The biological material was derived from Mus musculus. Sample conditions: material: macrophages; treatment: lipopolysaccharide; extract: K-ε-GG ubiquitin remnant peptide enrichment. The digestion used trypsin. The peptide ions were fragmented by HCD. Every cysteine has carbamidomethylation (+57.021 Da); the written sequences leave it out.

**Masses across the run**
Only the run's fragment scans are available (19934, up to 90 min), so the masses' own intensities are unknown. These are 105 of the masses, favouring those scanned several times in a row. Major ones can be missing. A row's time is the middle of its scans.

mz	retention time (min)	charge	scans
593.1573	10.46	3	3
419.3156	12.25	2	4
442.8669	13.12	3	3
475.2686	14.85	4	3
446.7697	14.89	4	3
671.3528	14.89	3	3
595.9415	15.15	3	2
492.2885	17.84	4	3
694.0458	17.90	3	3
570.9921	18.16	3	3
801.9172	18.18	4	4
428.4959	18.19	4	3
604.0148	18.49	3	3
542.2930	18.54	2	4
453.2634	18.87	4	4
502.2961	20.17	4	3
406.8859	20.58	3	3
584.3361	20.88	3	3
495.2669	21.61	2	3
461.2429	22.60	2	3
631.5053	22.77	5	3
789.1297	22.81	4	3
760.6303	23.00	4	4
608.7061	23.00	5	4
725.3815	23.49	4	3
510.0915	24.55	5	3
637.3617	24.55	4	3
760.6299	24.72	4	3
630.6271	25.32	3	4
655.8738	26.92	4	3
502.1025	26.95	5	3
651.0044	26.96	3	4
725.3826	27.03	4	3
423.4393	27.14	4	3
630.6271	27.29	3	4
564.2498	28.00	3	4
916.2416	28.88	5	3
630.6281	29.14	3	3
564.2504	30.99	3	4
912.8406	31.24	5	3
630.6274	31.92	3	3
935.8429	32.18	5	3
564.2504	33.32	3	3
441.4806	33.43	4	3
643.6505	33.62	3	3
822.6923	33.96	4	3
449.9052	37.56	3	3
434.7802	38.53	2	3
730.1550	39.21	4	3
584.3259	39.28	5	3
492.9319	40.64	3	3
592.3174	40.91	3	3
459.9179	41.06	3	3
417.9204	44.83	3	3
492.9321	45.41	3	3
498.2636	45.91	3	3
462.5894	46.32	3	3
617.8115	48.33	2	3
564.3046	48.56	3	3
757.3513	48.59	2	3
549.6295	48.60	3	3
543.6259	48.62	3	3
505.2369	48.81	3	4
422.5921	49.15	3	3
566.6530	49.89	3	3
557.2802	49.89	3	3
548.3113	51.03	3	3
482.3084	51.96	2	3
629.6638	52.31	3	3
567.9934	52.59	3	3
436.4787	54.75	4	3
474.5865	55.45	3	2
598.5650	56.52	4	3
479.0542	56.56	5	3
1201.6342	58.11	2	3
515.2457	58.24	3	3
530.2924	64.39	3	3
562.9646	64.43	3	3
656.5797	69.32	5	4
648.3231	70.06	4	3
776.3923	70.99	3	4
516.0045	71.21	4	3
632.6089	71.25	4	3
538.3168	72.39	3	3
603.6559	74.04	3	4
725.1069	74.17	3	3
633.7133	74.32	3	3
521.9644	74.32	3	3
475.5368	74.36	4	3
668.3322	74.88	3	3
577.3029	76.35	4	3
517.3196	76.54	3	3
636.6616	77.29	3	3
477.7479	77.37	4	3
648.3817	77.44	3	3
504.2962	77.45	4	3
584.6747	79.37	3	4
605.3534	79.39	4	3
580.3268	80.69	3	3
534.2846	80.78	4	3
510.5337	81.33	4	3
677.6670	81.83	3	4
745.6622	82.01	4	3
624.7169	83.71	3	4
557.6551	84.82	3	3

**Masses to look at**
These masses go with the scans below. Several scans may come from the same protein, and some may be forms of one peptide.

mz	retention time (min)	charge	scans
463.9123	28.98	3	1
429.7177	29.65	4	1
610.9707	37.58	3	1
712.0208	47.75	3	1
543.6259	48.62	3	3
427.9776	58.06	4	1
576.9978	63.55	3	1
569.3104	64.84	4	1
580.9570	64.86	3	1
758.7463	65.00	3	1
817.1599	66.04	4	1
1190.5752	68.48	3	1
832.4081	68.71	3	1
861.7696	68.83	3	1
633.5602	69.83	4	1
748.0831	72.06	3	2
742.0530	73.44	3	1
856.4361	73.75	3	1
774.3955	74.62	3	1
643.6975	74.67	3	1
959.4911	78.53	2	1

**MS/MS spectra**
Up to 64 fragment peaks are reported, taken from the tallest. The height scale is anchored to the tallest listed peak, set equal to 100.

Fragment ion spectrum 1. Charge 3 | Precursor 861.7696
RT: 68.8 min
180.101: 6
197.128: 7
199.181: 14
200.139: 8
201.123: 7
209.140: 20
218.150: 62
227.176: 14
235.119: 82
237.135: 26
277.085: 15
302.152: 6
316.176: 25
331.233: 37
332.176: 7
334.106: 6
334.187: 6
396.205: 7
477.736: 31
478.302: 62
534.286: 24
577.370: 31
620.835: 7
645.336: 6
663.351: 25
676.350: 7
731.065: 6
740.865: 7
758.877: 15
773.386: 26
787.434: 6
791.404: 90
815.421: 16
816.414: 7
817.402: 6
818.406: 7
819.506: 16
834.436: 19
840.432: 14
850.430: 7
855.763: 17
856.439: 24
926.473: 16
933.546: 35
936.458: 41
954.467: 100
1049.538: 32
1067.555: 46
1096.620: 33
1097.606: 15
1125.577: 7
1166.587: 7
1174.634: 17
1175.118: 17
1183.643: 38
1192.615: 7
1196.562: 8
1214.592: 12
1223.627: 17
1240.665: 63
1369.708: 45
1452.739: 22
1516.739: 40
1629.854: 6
Candidate: HPVSLEQYLM[Oxidation]EGSYNK[GG]VFLAK
ID confidence: very strong
Lower-ranked matches: none
From: 26S proteasome non-ATPase regulatory subunit 8 (Psmd8, Q9CX56)
Peaks accounted for: 197.128 int PV, 200.139 y2-H2O, 201.123 y2-NH3, 218.150 y2, 235.119 b2, 277.085 int M[Oxidation]E, 316.176 b3-H2O, 331.233 y3, 332.176 b6++, 334.106 int M[Oxidation]EG, 334.187 b3, 396.205 b7++, 477.736 b8++, 478.302 y4, 534.286 b9++, 577.370 y5, 620.835 y10++, 645.336 b6-H2O, 663.351 b6, 676.350 y11-H2O++, 758.877 y12++, 773.386 b7-H2O, 791.404 b7, 815.421 y13++, 819.506 y6, 840.432 parent-CH4SO+++, 855.763 parent-H2O+++, 926.473 a8, 933.546 y7, 936.458 b8-H2O, 954.467 b8, 1049.538 b9-H2O, 1067.555 b9, 1096.620 y8, 1166.587 y19-NH3++, 1183.643 y9, 1196.562 b10-H2O, 1214.592 b10, 1223.627 y20++, 1240.665 y10, 1369.708 y11, 1452.739 y12-CH4SO, 1516.739 y12, 1629.854 y13

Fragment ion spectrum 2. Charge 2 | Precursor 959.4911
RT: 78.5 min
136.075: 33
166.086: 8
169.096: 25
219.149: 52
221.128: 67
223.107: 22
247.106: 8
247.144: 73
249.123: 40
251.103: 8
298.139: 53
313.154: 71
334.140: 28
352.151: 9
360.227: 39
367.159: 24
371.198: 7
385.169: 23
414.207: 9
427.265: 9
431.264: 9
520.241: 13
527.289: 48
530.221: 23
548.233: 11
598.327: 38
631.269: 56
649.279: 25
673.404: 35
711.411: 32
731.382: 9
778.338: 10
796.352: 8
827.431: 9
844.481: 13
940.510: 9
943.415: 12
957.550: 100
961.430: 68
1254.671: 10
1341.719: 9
Candidate: VFLAK[GG]GNIPAESYTFF
ID confidence: very strong
Lower-ranked matches: none
From: 26S proteasome non-ATPase regulatory subunit 8 (Psmd8, Q9CX56)
Peaks accounted for: 136.075 imm Y, 166.086 y1, 169.096 int PA, 219.149 a2, 221.128 int TF-CO, 223.107 int SY-CO, 247.144 b2, 249.123 int TF, 251.103 int SY, 298.139 int PAE, 313.154 y2, 334.140 int SYT-H2O, 352.151 int SYT, 360.227 b3, 385.169 int PAES, 414.207 y3, 427.265 int LAK[GG], 431.264 b4, 548.233 int PAESY, 649.279 int PAESYT, 673.404 b5, 827.431 b7-NH3, 943.415 y8-H2O, 957.550 b8, 961.430 y8, 1254.671 b11, 1341.719 b12

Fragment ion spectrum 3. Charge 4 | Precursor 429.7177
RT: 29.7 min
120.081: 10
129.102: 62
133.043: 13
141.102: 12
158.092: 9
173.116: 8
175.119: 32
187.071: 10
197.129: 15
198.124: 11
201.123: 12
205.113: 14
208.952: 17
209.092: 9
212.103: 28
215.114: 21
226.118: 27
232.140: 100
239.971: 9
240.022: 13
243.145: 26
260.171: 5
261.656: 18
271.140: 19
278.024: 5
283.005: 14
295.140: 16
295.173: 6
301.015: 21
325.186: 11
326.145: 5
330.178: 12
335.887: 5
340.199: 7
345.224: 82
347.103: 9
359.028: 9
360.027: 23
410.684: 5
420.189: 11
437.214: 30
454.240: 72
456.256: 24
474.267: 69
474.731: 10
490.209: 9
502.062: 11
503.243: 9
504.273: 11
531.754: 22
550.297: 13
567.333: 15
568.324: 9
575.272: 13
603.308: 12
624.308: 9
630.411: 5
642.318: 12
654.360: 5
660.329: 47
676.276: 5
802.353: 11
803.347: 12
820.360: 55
Candidate: KNPNLSK[GG]CGEELGR
ID confidence: very strong
Lower-ranked matches: none
From: 26S proteasome non-ATPase regulatory subunit 8 (Psmd8, Q9CX56)
Peaks accounted for: 133.043 imm C(cam), 158.092 y1-NH3, 173.116 y3++, 175.119 y1, 187.071 int GE, 201.123 int LS, 212.103 int NP, 215.114 y2-NH3, 226.118 b2-NH3, 232.140 y2, 243.145 b2, 325.186 int PNL, 326.145 int NPN, 330.178 int SK[GG], 340.199 b3, 345.224 y3, 347.103 int CGE, 410.684 y7++, 437.214 b4-NH3, 454.240 b4, 456.256 y4-H2O, 474.267 y4, 490.209 int SK[GG]C, 531.754 y8++, 550.297 b5-NH3, 575.272 y9++, 603.308 y5, 642.318 y6-H2O, 654.360 b6, 660.329 y6, 802.353 y7-H2O, 820.360 y7

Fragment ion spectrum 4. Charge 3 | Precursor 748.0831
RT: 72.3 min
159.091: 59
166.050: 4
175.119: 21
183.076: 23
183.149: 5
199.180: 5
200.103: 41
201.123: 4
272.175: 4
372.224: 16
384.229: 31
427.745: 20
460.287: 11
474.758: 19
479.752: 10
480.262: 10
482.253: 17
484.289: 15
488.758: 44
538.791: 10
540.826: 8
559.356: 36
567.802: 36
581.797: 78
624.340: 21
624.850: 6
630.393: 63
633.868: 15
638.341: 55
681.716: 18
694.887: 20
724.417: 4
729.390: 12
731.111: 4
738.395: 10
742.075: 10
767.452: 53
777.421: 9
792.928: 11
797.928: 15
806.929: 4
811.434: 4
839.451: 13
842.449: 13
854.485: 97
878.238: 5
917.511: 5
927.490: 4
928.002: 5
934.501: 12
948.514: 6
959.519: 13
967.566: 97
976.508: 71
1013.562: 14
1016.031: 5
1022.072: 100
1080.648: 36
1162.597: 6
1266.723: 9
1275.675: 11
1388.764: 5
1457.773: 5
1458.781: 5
Candidate: AQPIRWSHWILSHAVALTR
ID confidence: very strong
Lower-ranked matches: none
From: Argininosuccinate lyase (Asl, Q91YI0)
Peaks accounted for: 159.091 imm W, 175.119 y1, 183.076 b2-NH3, 200.103 b2, 201.123 int LS, 372.224 y3-NH3, 384.229 y7++, 427.745 y8++, 460.287 y4, 479.752 b8-H2O++, 484.289 y9++, 488.758 b8++, 540.826 y10++, 559.356 y5, 581.797 b9++, 630.393 y6, 633.868 y11++, 638.341 b10++, 681.716 y17+++, 694.887 b11++, 729.390 b12-H2O++, 738.395 b12++, 742.075 parent-H2O+++, 767.452 y7, 797.928 b13-H2O++, 806.929 b13++, 839.451 b7, 842.449 b14++, 854.485 y8, 927.490 b16++, 948.514 a8, 967.566 y9, 976.508 b8, 1013.562 y17-NH3++, 1022.072 y17++, 1080.648 y10, 1162.597 b9, 1266.723 y11, 1275.675 b10, 1388.764 b11, 1457.773 b12-H2O, 1458.781 b12-H2O isotope

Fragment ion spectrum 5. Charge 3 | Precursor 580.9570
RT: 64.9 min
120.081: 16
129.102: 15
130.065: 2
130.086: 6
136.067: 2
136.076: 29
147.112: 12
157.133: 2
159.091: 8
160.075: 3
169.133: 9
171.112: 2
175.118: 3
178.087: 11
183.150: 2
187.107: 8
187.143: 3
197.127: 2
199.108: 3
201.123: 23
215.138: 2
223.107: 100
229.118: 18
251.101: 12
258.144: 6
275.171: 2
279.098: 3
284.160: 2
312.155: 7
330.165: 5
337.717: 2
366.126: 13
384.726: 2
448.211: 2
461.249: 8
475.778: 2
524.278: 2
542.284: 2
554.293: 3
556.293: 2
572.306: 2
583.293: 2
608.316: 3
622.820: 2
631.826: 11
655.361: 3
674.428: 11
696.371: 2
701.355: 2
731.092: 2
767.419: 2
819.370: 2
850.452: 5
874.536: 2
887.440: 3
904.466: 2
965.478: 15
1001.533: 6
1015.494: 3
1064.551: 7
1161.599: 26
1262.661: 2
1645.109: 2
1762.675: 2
Candidate: SYDLTPVDK[GG]FWQK
ID confidence: very strong
Lower-ranked matches: none
From: Sec1 family domain-containing protein 1 (Scfd1, Q8BRF7)
Peaks accounted for: 120.081 imm F, 129.102 y1-H2O, 130.086 y1-NH3, 136.076 imm Y, 147.112 y1, 159.091 imm W, 169.133 int PV-CO, 171.112 int TP-CO, 187.143 int LT-CO, 197.127 int PV, 199.108 int TP, 201.123 int DL-CO, 215.138 int LT, 223.107 a2, 229.118 int DL, 251.101 b2, 258.144 y2-NH3, 275.171 y2, 279.098 int YD, 312.155 int PVD, 330.165 int DLT, 366.126 b3, 461.249 y3, 554.293 int PVDK[GG], 608.316 y4, 622.820 y9-H2O++, 631.826 y9++, 701.355 int PVDK[GG]F, 850.452 y5, 887.440 int PVDK[GG]FW, 965.478 y6, 1064.551 y7, 1161.599 y8, 1262.661 y9

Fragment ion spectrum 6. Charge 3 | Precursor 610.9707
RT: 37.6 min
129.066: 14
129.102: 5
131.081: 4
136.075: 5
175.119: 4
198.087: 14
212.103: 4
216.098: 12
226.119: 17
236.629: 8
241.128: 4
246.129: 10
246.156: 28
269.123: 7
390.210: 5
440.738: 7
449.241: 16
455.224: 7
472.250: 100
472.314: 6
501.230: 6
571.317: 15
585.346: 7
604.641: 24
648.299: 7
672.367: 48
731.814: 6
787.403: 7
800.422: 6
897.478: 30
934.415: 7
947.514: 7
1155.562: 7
Candidate: GASAFK[GG]EEPQTVPEAR
ID confidence: very strong
Lower-ranked matches: none
From: Transcription factor JunB (Junb, P09450)
Peaks accounted for: 129.066 b2, 175.119 y1, 198.087 b3-H2O, 216.098 b3, 226.119 int PQ, 236.629 y4++, 246.156 y2, 269.123 b4-H2O, 390.210 int FK[GG], 449.241 y8++, 455.224 y4-NH3, 472.250 y4, 501.230 int K[GG]EE, 571.317 y5, 648.299 int FK[GG]EE, 672.367 y6, 800.422 y7, 897.478 y8, 934.415 b8, 1155.562 y10

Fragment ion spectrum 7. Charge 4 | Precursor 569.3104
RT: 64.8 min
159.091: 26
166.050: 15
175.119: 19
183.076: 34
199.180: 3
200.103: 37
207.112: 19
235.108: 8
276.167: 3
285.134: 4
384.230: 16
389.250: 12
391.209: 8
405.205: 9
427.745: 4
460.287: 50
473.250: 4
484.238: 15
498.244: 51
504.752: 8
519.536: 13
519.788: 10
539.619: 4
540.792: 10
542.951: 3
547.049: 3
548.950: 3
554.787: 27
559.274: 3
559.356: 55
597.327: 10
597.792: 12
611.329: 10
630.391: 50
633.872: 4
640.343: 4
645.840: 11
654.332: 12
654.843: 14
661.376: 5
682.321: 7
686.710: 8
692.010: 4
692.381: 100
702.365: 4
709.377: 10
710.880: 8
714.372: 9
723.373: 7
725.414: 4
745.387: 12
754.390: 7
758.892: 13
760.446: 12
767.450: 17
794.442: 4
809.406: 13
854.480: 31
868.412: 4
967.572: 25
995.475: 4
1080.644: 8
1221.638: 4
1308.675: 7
Against scan 4, the neutral mass is about 31.99 Da heavier. The peaks in common include scan 4's y6, y7, y7++, y8, y8++, y9, y10 and y11++. Shifted by that mass, divided by the ion's charge: that scan's b8++ to 504.752, b9++ to 597.792, b10++ to 654.332, b11++ to 710.880, b12++ to 754.390.
Candidate: AQPIRW[Dioxidation]SHWILSHAVALTR
ID confidence: moderate
Lower-ranked matches: none
From: Argininosuccinate lyase (Asl, Q91YI0), if the peptide is right
Peaks accounted for: 159.091 imm W, 175.119 y1, 183.076 b2-NH3, 200.103 b2, 276.167 y2, 384.230 y7++, 389.250 y3, 427.745 y8++, 460.287 y4, 504.752 b8++, 519.536 y17++++, 519.788 y17++++ isotope, 548.950 b13+++, 559.356 y5, 597.792 b9++, 630.391 y6, 633.872 y11++, 654.332 b10++, 692.381 y17+++, 702.365 b11-NH3++, 710.880 b11++, 745.387 b12-H2O++, 754.390 b12++, 767.450 y7, 809.406 int PIRW[Dioxidation]SH, 854.480 y8, 967.572 y9, 1080.644 y10

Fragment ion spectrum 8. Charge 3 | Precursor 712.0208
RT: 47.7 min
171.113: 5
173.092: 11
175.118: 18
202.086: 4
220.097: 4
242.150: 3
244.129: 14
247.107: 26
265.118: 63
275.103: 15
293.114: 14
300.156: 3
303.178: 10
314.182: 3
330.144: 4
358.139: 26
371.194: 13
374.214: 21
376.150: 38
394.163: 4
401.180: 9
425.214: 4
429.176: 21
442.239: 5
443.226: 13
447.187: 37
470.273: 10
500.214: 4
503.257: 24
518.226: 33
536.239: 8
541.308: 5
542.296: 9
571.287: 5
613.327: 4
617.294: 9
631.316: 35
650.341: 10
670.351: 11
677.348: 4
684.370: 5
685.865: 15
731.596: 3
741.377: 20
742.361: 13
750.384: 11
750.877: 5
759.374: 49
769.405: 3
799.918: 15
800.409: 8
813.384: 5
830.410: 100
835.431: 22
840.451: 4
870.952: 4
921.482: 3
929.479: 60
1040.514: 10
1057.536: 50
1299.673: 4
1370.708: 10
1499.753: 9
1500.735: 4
Candidate: EYTAAVEAK[GG]QVAQQEAQR
ID confidence: very strong
Lower-ranked matches: none
From: Prohibitin-2 (Phb2, O35129)
Peaks accounted for: 171.113 int AV, 173.092 int TA, 175.118 y1, 242.150 int AAV, 244.129 int TAA, 265.118 a2, 275.103 b2-H2O, 293.114 b2, 300.156 int AVE, 303.178 y2, 314.182 int AK[GG], 371.194 int AAVE, 374.214 y3, 376.150 b3-H2O, 394.163 b3, 425.214 int EAK[GG]-H2O, 442.239 int AK[GG]Q, 443.226 int EAK[GG], 447.187 b4-H2O, 470.273 int K[GG]QV, 503.257 y4, 518.226 b5-H2O, 536.239 b5, 541.308 int AK[GG]QV, 542.296 int VEAK[GG], 571.287 int EAK[GG]Q, 617.294 b6-H2O, 631.316 y5, 650.341 y10++, 677.348 y11-NH3++, 685.865 y11++, 750.384 y12++, 759.374 y6, 799.918 y13++, 813.384 y7-NH3, 830.410 y7, 835.431 y14++, 870.952 y15++, 921.482 y16++, 929.479 y8, 1040.514 y9-NH3, 1057.536 y9, 1299.673 y10, 1370.708 y11, 1499.753 y12

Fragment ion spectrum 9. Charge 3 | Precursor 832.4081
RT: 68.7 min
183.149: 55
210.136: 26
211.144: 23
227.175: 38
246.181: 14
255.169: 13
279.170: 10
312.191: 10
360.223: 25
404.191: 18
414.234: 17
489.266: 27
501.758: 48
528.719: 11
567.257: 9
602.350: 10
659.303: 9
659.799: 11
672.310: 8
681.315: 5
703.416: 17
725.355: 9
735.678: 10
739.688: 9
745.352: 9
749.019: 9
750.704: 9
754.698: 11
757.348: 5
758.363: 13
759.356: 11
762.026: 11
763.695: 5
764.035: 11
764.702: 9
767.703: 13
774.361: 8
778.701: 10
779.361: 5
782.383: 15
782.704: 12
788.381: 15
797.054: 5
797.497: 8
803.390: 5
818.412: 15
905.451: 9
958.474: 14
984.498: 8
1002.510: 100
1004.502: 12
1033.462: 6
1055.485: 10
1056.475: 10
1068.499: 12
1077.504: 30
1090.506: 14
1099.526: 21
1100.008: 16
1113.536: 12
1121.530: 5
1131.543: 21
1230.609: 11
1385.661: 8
Candidate: unassigned

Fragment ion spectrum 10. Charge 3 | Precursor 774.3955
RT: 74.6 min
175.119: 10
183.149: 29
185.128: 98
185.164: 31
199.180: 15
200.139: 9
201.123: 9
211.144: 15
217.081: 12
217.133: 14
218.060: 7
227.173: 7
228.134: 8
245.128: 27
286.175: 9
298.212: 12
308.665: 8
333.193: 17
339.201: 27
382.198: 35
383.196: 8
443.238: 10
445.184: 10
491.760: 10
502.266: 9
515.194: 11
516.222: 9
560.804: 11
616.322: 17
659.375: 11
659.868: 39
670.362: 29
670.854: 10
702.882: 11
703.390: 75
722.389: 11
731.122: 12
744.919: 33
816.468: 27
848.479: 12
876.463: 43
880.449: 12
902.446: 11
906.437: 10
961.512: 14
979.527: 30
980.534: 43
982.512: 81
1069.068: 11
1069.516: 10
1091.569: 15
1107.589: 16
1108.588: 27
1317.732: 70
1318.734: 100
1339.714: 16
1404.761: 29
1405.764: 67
Candidate: ALTDAGCNLSPLQYIK[GG]QWK picked at isotope +1
ID confidence: strong
Lower-ranked matches: none
From: Sec1 family domain-containing protein 1 (Scfd1, Q8BRF7)
Peaks accounted for: 185.128 b2, 286.175 b3, 333.193 y2, 339.201 int PLQ, 383.196 b4-H2O, 443.238 y3-H2O, 445.184 int GCNL, 502.266 int PLQY, 659.375 y9++, 670.362 int IK[GG]QW, 702.882 y10++, 703.390 y4, 816.468 y5, 979.527 y6, 980.534 y6 isotope, 1107.589 y7, 1108.588 y7 isotope, 1317.732 y9, 1318.734 y9 isotope, 1404.761 y10, 1405.764 y10 isotope

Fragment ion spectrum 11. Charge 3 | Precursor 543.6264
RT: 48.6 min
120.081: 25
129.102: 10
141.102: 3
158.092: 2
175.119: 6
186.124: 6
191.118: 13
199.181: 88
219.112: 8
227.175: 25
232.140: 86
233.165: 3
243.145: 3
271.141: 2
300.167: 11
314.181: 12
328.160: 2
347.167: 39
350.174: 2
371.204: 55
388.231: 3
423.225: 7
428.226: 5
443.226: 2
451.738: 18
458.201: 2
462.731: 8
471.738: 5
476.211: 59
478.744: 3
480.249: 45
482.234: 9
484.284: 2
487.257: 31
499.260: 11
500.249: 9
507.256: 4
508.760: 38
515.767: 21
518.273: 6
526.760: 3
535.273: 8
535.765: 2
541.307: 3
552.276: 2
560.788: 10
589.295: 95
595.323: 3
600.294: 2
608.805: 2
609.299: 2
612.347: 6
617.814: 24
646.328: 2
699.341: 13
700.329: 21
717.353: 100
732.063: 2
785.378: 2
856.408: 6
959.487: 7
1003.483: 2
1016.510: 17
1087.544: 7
Candidate: none found

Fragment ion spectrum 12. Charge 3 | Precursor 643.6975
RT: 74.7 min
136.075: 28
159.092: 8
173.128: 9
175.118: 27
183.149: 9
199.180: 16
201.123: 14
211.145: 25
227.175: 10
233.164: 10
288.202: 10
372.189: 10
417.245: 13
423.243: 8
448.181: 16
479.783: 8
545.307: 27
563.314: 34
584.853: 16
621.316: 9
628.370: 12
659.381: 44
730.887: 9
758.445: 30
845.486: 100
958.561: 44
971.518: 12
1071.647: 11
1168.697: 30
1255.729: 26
Candidate: FGQDIISPLLSVK[GG]ELR
ID confidence: very strong
Lower-ranked matches: none
From: Sec1 family domain-containing protein 1 (Scfd1, Q8BRF7)
Peaks accounted for: 173.128 int IS-CO, 175.118 y1, 183.149 int PL-CO, 199.180 int II-CO, 201.123 int IS, 211.145 int PL, 227.175 int II, 288.202 y2, 417.245 y3, 423.243 y6++, 448.181 b4, 479.783 y7++, 584.853 y9++, 628.370 y10++, 659.381 y4, 758.445 y5, 845.486 y6, 958.561 y7, 971.518 b9, 1071.647 y8, 1168.697 y9, 1255.729 y10

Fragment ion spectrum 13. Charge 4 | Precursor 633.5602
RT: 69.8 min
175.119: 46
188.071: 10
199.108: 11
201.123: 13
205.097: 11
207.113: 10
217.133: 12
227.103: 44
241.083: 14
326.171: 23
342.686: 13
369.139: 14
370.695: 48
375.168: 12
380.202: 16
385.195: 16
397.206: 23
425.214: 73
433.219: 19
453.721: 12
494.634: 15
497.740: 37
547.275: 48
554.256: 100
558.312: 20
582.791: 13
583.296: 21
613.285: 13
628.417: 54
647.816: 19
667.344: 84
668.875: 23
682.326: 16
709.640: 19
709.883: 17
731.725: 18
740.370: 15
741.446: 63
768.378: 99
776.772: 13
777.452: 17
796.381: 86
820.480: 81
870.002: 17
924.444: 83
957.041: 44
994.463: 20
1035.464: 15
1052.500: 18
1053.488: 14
Candidate: HK[GG]GSPFPEVAESVQQELESYR
ID confidence: very strong
Lower-ranked matches: none
From: Sec1 family domain-containing protein 1 (Scfd1, Q8BRF7)
Peaks accounted for: 175.119 y1, 199.108 int PE-CO, 227.103 int PE, 326.171 int PEV, 380.202 b2, 397.206 int PEVA, 425.214 y3, 433.219 b7++, 453.721 y7-H2O++, 497.740 b8++, 547.275 b9++, 554.256 y4, 582.791 b10++, 613.285 int PEVAES, 667.344 y5, 740.370 b13++, 768.378 b6, 796.381 y6, 924.444 y7, 1035.464 y8-NH3, 1052.500 y8

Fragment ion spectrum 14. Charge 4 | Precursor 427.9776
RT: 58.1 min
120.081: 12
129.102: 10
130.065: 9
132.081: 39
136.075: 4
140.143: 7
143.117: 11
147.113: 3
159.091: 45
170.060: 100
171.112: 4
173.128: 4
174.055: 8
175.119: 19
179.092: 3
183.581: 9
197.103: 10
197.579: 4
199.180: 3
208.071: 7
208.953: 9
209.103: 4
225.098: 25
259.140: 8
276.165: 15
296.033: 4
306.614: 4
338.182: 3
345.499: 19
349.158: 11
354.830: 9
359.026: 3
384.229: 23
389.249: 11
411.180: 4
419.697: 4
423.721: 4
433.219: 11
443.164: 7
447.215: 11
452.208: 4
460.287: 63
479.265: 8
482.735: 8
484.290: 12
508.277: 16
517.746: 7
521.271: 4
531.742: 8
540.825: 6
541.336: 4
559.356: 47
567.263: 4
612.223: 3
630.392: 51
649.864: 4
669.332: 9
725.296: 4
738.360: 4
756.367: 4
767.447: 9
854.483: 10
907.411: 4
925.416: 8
Relative to scan 4, the neutral mass is about 533.35 Da lighter. Recurring here: scan 4's y4, y5, y6, y7, y7++, y8, y9++ and y10++.
Candidate: WSHW[Dioxidation]ILSHAVALTR
ID confidence: strong
Lower-ranked matches: none
From: Argininosuccinate lyase (Asl, Q91YI0)
Peaks accounted for: 143.117 int AV-CO, 159.091 imm W, 171.112 int AV, 175.119 y1, 197.103 int SH-CO, 209.103 int HA, 225.098 int SH, 259.140 y2-NH3, 276.165 y2, 338.182 int LSH, 384.229 y7++, 389.249 y3, 411.180 b3, 423.721 parent-NH3++++, 443.164 int SHW[Dioxidation], 460.287 y4, 479.265 y12+++, 484.290 y9++, 508.277 y13+++, 540.825 y10++, 559.356 y5, 630.392 y6, 649.864 y11++, 767.447 y7, 854.483 y8

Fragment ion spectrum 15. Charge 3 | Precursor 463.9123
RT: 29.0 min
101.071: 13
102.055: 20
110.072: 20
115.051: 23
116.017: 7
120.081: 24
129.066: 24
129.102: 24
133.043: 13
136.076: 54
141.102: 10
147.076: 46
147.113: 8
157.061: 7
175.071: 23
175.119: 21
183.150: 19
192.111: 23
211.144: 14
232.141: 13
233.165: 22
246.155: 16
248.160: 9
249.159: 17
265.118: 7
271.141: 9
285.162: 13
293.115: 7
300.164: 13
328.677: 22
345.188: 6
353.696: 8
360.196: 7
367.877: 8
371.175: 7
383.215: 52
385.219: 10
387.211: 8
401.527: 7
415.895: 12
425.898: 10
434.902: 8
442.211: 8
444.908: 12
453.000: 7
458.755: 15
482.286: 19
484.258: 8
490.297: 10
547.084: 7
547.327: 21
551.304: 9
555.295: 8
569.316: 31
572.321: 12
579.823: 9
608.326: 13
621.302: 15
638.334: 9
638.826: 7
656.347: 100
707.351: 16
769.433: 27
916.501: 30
Candidate: SSGK[GG]FISSVHAR
ID confidence: very strong
Lower-ranked matches: none
From: TLR adapter interacting with SLC15A4 on the lysosome (Tasl, Q9D3J9)
Peaks accounted for: 110.072 imm H, 120.081 imm F, 147.076 a2, 157.061 b2-H2O, 175.071 b2, 175.119 y1, 192.111 y3++, 246.155 y2, 285.162 y5++, 300.164 int GK[GG], 328.677 y6++, 383.215 y3, 385.219 y7++, 434.902 y11+++, 458.755 y8++, 482.286 y4, 551.304 y5-H2O, 569.316 y5, 579.823 y9++, 621.302 b5, 638.334 y6-H2O, 656.347 y6, 769.433 y7, 916.501 y8

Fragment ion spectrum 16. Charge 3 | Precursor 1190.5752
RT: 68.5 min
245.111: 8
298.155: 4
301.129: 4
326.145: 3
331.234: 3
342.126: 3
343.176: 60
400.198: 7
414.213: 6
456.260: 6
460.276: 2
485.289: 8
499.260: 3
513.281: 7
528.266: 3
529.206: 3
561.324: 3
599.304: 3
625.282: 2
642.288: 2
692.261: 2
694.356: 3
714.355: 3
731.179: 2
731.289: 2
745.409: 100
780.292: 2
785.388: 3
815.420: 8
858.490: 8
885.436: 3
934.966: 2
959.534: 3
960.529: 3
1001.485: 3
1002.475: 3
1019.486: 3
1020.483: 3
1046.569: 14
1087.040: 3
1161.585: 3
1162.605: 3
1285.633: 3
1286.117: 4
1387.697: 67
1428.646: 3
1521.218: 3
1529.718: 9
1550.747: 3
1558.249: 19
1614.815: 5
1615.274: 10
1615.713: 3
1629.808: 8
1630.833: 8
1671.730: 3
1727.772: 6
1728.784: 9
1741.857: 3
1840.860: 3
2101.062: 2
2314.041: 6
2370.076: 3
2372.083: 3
Candidate: GWVLGPNNYYSFASQQQK[GG]PEDSTIPSTELAK
ID confidence: very strong
Lower-ranked matches: none
From: 26S proteasome non-ATPase regulatory subunit 8 (Psmd8, Q9CX56)
Peaks accounted for: 326.145 int PNN, 331.234 y3, 343.176 b3, 456.260 b4, 460.276 y4, 485.289 a5, 499.260 int QQK[GG], 513.281 b5, 528.266 int PSTEL, 561.324 y5, 599.304 int PSTELA, 694.356 y13++, 745.409 y7, 815.420 y14++, 858.490 y8, 934.966 y16-NH3++, 959.534 y9, 1001.485 b9, 1046.569 y10, 1161.585 y11, 1387.697 y13, 2101.062 y18

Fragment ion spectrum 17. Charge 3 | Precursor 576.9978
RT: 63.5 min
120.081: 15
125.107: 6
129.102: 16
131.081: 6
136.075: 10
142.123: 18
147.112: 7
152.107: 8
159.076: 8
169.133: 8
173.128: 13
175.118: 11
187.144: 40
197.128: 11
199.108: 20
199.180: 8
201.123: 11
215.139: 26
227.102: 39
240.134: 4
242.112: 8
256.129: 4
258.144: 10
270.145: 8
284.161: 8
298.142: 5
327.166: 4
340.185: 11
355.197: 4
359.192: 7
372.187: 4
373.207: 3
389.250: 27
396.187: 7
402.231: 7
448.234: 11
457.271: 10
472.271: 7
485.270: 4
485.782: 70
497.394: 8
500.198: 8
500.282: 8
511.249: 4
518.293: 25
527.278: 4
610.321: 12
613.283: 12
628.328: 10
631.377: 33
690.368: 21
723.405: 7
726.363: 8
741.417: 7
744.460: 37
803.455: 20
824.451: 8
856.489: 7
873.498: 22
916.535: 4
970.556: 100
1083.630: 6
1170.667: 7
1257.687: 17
Candidate: LTSAVSSLPELLEK[GG]K
ID confidence: very strong
Lower-ranked matches: none
From: Sec1 family domain-containing protein 1 (Scfd1, Q8BRF7)
Peaks accounted for: 129.102 y1-H2O, 131.081 int SA-CO, 147.112 y1, 159.076 int SA, 173.128 int SL-CO, 187.144 a2, 197.128 b2-H2O, 199.108 int PE-CO, 201.123 int SL, 215.139 b2, 227.102 int PE, 240.134 int SAV-H2O, 258.144 int SAV, 284.161 b3-H2O, 340.185 int LPE, 355.197 b4-H2O, 359.192 int TSAV, 372.187 int EK[GG], 373.207 b4, 389.250 y2, 472.271 b5, 485.270 int LEK[GG], 485.782 y7++, 500.282 y3-H2O, 518.293 y3, 628.328 b7-H2O, 631.377 y4, 741.417 b8-H2O, 744.460 y5, 824.451 int PELLEK[GG], 873.498 y6, 970.556 y7, 1083.630 y8, 1170.667 y9

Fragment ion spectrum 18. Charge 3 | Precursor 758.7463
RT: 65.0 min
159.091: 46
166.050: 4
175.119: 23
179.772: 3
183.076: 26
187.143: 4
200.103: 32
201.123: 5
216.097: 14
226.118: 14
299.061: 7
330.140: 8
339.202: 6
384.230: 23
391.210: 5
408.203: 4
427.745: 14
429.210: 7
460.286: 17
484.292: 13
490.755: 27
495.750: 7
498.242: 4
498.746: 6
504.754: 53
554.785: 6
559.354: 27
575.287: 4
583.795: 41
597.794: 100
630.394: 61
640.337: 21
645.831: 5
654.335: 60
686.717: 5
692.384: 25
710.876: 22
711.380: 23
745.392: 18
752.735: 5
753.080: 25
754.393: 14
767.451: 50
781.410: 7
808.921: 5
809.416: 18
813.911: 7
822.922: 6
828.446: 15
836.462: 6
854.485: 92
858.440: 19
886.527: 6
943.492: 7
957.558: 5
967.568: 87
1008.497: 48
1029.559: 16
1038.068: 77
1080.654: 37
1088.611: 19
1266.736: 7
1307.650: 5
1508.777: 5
Relative to scan 4, the neutral mass is about 31.99 Da heavier. Recurring here: scan 4's y7, y7++, y8, y8++, y9, y9++, y10 and y11. Moved by the same mass, divided by the ion's charge: that scan's b8 to 1008.497, b8++ to 504.754, b9++ to 597.794, b10++ to 654.335, b11++ to 710.876.
Candidate: AQPIRW[Dioxidation]SHWILSHAVALTR
ID confidence: moderate
Lower-ranked matches: none
From: Argininosuccinate lyase (Asl, Q91YI0), if the peptide is right
Peaks accounted for: 159.091 imm W, 175.119 y1, 183.076 b2-NH3, 200.103 b2, 201.123 int LS, 226.118 int QP, 339.202 int QPI, 384.230 y7++, 427.745 y8++, 460.286 y4, 484.292 y9++, 495.750 b8-H2O++, 504.754 b8++, 559.354 y5, 597.794 b9++, 630.394 y6, 654.335 b10++, 692.384 y17+++, 710.876 b11++, 711.380 b11++ isotope, 745.392 b12-H2O++, 754.393 b12++, 767.451 y7, 813.911 b13-H2O++, 822.922 b13++, 854.485 y8, 858.440 b14++, 943.492 b16++, 967.568 y9, 1008.497 b8, 1029.559 y17-NH3++, 1038.068 y17++, 1080.654 y10, 1266.736 y11

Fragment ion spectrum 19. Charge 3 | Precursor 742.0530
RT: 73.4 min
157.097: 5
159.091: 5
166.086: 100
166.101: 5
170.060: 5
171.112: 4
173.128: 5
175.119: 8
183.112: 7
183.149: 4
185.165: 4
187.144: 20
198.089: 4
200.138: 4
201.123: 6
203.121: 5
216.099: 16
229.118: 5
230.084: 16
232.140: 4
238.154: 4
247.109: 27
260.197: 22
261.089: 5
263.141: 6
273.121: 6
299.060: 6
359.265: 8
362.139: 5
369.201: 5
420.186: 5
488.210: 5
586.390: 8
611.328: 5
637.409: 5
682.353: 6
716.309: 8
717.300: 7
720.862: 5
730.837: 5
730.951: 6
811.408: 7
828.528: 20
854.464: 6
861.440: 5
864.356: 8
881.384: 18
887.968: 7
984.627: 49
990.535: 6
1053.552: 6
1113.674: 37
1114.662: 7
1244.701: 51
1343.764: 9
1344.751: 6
Candidate: VM[Oxidation]NTGSQFVMEGVK[GG]NLVLK
ID confidence: very strong
Lower-ranked matches: none
From: Sec1 family domain-containing protein 1 (Scfd1, Q8BRF7)
Peaks accounted for: 157.097 int GV, 183.112 b2-CH4SO, 198.089 int NT-H2O, 216.099 int NT, 247.109 b2, 260.197 y2, 261.089 int ME, 273.121 int NTG, 359.265 y3, 420.186 int GSQF, 586.390 y5, 716.309 b7-H2O, 717.300 b7-NH3, 828.528 y6, 864.356 b8-NH3, 881.384 b8, 984.627 y8, 1113.674 y9, 1244.701 y10, 1343.764 y11

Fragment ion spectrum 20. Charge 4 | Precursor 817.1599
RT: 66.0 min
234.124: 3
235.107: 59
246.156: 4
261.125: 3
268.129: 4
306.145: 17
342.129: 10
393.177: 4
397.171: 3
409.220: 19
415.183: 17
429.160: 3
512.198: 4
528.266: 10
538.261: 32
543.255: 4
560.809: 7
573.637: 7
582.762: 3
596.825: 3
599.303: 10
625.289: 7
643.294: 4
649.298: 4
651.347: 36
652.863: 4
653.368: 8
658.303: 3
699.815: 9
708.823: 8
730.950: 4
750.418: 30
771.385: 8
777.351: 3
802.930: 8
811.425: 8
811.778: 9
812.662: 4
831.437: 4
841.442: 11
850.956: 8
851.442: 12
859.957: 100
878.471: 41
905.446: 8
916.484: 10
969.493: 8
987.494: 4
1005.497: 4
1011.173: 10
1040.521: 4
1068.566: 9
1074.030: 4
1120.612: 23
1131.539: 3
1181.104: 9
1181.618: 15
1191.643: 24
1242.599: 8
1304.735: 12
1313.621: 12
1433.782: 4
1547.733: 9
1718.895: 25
Candidate: SFASQQQKPEDSTIPSTELAK[GG]QVIEYAR
ID confidence: very strong
Lower-ranked matches: none
From: 26S proteasome non-ATPase regulatory subunit 8 (Psmd8, Q9CX56)
Peaks accounted for: 235.107 b2, 246.156 y2, 261.125 y4-NH3++, 306.145 b3, 342.129 int PED, 393.177 b4, 409.220 y3, 415.183 int PSTE, 429.160 int PEDS, 528.266 int PSTEL, 538.261 y4, 560.809 y8++, 573.637 y14+++, 599.303 int PSTELA, 643.294 int PEDSTI, 649.298 b6, 651.347 y5, 652.863 y10++, 658.303 b12-H2O++, 708.823 b13-H2O++, 750.418 y6, 777.351 b7, 811.425 y13++, 812.662 parent-H2O++++, 850.956 y14-H2O++, 851.442 y14-NH3++, 859.957 y14++, 878.471 y7, 905.446 b8, 916.484 y15++, 987.494 y25+++, 1011.173 y26+++, 1120.612 y8, 1131.539 b10, 1181.104 y20++, 1191.643 y9, 1304.735 y10, 1433.782 y11, 1547.733 b14, 1718.895 y14

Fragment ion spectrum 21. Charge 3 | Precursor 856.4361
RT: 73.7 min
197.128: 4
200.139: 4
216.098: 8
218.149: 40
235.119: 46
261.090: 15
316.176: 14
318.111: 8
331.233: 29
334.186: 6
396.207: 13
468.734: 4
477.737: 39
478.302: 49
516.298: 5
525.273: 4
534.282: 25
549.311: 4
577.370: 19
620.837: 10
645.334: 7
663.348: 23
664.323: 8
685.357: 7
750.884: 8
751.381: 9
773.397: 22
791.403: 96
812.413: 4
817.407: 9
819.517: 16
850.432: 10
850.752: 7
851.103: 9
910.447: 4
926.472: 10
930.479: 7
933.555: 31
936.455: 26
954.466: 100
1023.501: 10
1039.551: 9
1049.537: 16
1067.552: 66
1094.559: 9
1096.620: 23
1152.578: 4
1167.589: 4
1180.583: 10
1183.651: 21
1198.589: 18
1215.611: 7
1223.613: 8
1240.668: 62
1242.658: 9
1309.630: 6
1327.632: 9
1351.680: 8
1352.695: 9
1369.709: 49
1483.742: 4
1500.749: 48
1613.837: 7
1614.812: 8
Compared with scan 1, the neutral mass is about 16.00 Da lighter. Shared peaks include scan 1's y4, y5, y7, y8, y9, y10, y10++ and y11. Shifted by that mass, divided by the ion's charge: scan 1's b10 to 1198.589, y12 to 1500.749, y12++ to 750.884, y13 to 1613.837, y20++ to 1215.611.
Candidate: HPVSLEQYLMEGSYNK[GG]VFLAK
ID confidence: very strong
Lower-ranked matches: none
From: 26S proteasome non-ATPase regulatory subunit 8 (Psmd8, Q9CX56)
Peaks accounted for: 197.128 int PV, 200.139 y2-H2O, 218.149 y2, 235.119 b2, 261.090 int ME, 316.176 b3-H2O, 318.111 int MEG, 331.233 y3, 334.186 b3, 396.207 b7++, 468.734 b8-H2O++, 477.737 b8++, 478.302 y4, 516.298 b5-H2O, 525.273 b9-H2O++, 534.282 b9++, 577.370 y5, 620.837 y10++, 645.334 b6-H2O, 663.348 b6, 664.323 b11++, 685.357 y11++, 750.884 y12++, 751.381 y12++ isotope, 773.397 b7-H2O, 791.403 b7, 850.432 parent-H2O+++, 850.752 parent-NH3+++, 926.472 a8, 933.555 y7, 936.455 b8-H2O, 954.466 b8, 1039.551 a9, 1049.537 b9-H2O, 1067.552 b9, 1096.620 y8, 1180.583 b10-H2O, 1183.651 y9, 1198.589 b10, 1215.611 y20++, 1240.668 y10, 1309.630 b11-H2O, 1327.632 b11, 1352.695 y11-NH3, 1369.709 y11, 1500.749 y12, 1613.837 y13

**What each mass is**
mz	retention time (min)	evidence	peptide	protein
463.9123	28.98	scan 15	SSGK[GG]FISSVHAR	Tasl
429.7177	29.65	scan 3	KNPNLSK[GG]CGEELGR	Psmd8
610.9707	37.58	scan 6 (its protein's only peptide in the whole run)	GASAFK[GG]EEPQTVPEAR	Junb (rests on one peptide)
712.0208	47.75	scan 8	EYTAAVEAK[GG]QVAQQEAQR	Phb2
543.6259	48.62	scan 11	unknown	-
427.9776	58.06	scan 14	WSHW[Dioxidation]ILSHAVALTR	Asl
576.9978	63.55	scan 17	LTSAVSSLPELLEK[GG]K	Scfd1
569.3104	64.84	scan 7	AQPIRW[Dioxidation]SHWILSHAVALTR (uncertain)	Asl, if the peptide is right
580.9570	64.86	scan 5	SYDLTPVDK[GG]FWQK	Scfd1
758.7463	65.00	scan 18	AQPIRW[Dioxidation]SHWILSHAVALTR (uncertain)	Asl, if the peptide is right
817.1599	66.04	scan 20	SFASQQQKPEDSTIPSTELAK[GG]QVIEYAR	Psmd8
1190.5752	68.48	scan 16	GWVLGPNNYYSFASQQQK[GG]PEDSTIPSTELAK	Psmd8
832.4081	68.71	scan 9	unknown	-
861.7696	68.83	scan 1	HPVSLEQYLM[Oxidation]EGSYNK[GG]VFLAK	Psmd8
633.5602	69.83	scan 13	HK[GG]GSPFPEVAESVQQELESYR	Scfd1
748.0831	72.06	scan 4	AQPIRWSHWILSHAVALTR	Asl
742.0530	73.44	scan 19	VM[Oxidation]NTGSQFVMEGVK[GG]NLVLK	Scfd1
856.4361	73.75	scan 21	HPVSLEQYLMEGSYNK[GG]VFLAK	Psmd8
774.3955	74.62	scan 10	ALTDAGCNLSPLQYIK[GG]QWK picked at isotope +1	Scfd1
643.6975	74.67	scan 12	FGQDIISPLLSVK[GG]ELR	Scfd1
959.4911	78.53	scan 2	VFLAK[GG]GNIPAESYTFF	Psmd8

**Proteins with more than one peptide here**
- Scans 1, 2, 3, 16, 20 and 21: 5 peptides of 26S proteasome non-ATPase regulatory subunit 8 (Psmd8, Q9CX56). These scans cover residues 108-121, 231-262 and 310-347 of its 353 residues.
- Scans 4 and 14: 2 peptides of Argininosuccinate lyase (Asl, Q91YI0). These scans cover residues 164-182 of its 464 residues. Scans 7 and 18 may belong here too.
- Scans 5, 10, 12, 13, 17 and 19: 6 peptides of Sec1 family domain-containing protein 1 (Scfd1, Q8BRF7). These scans cover residues 48-63, 313-346, 379-393, 476-494 and 520-538 of its 639 residues.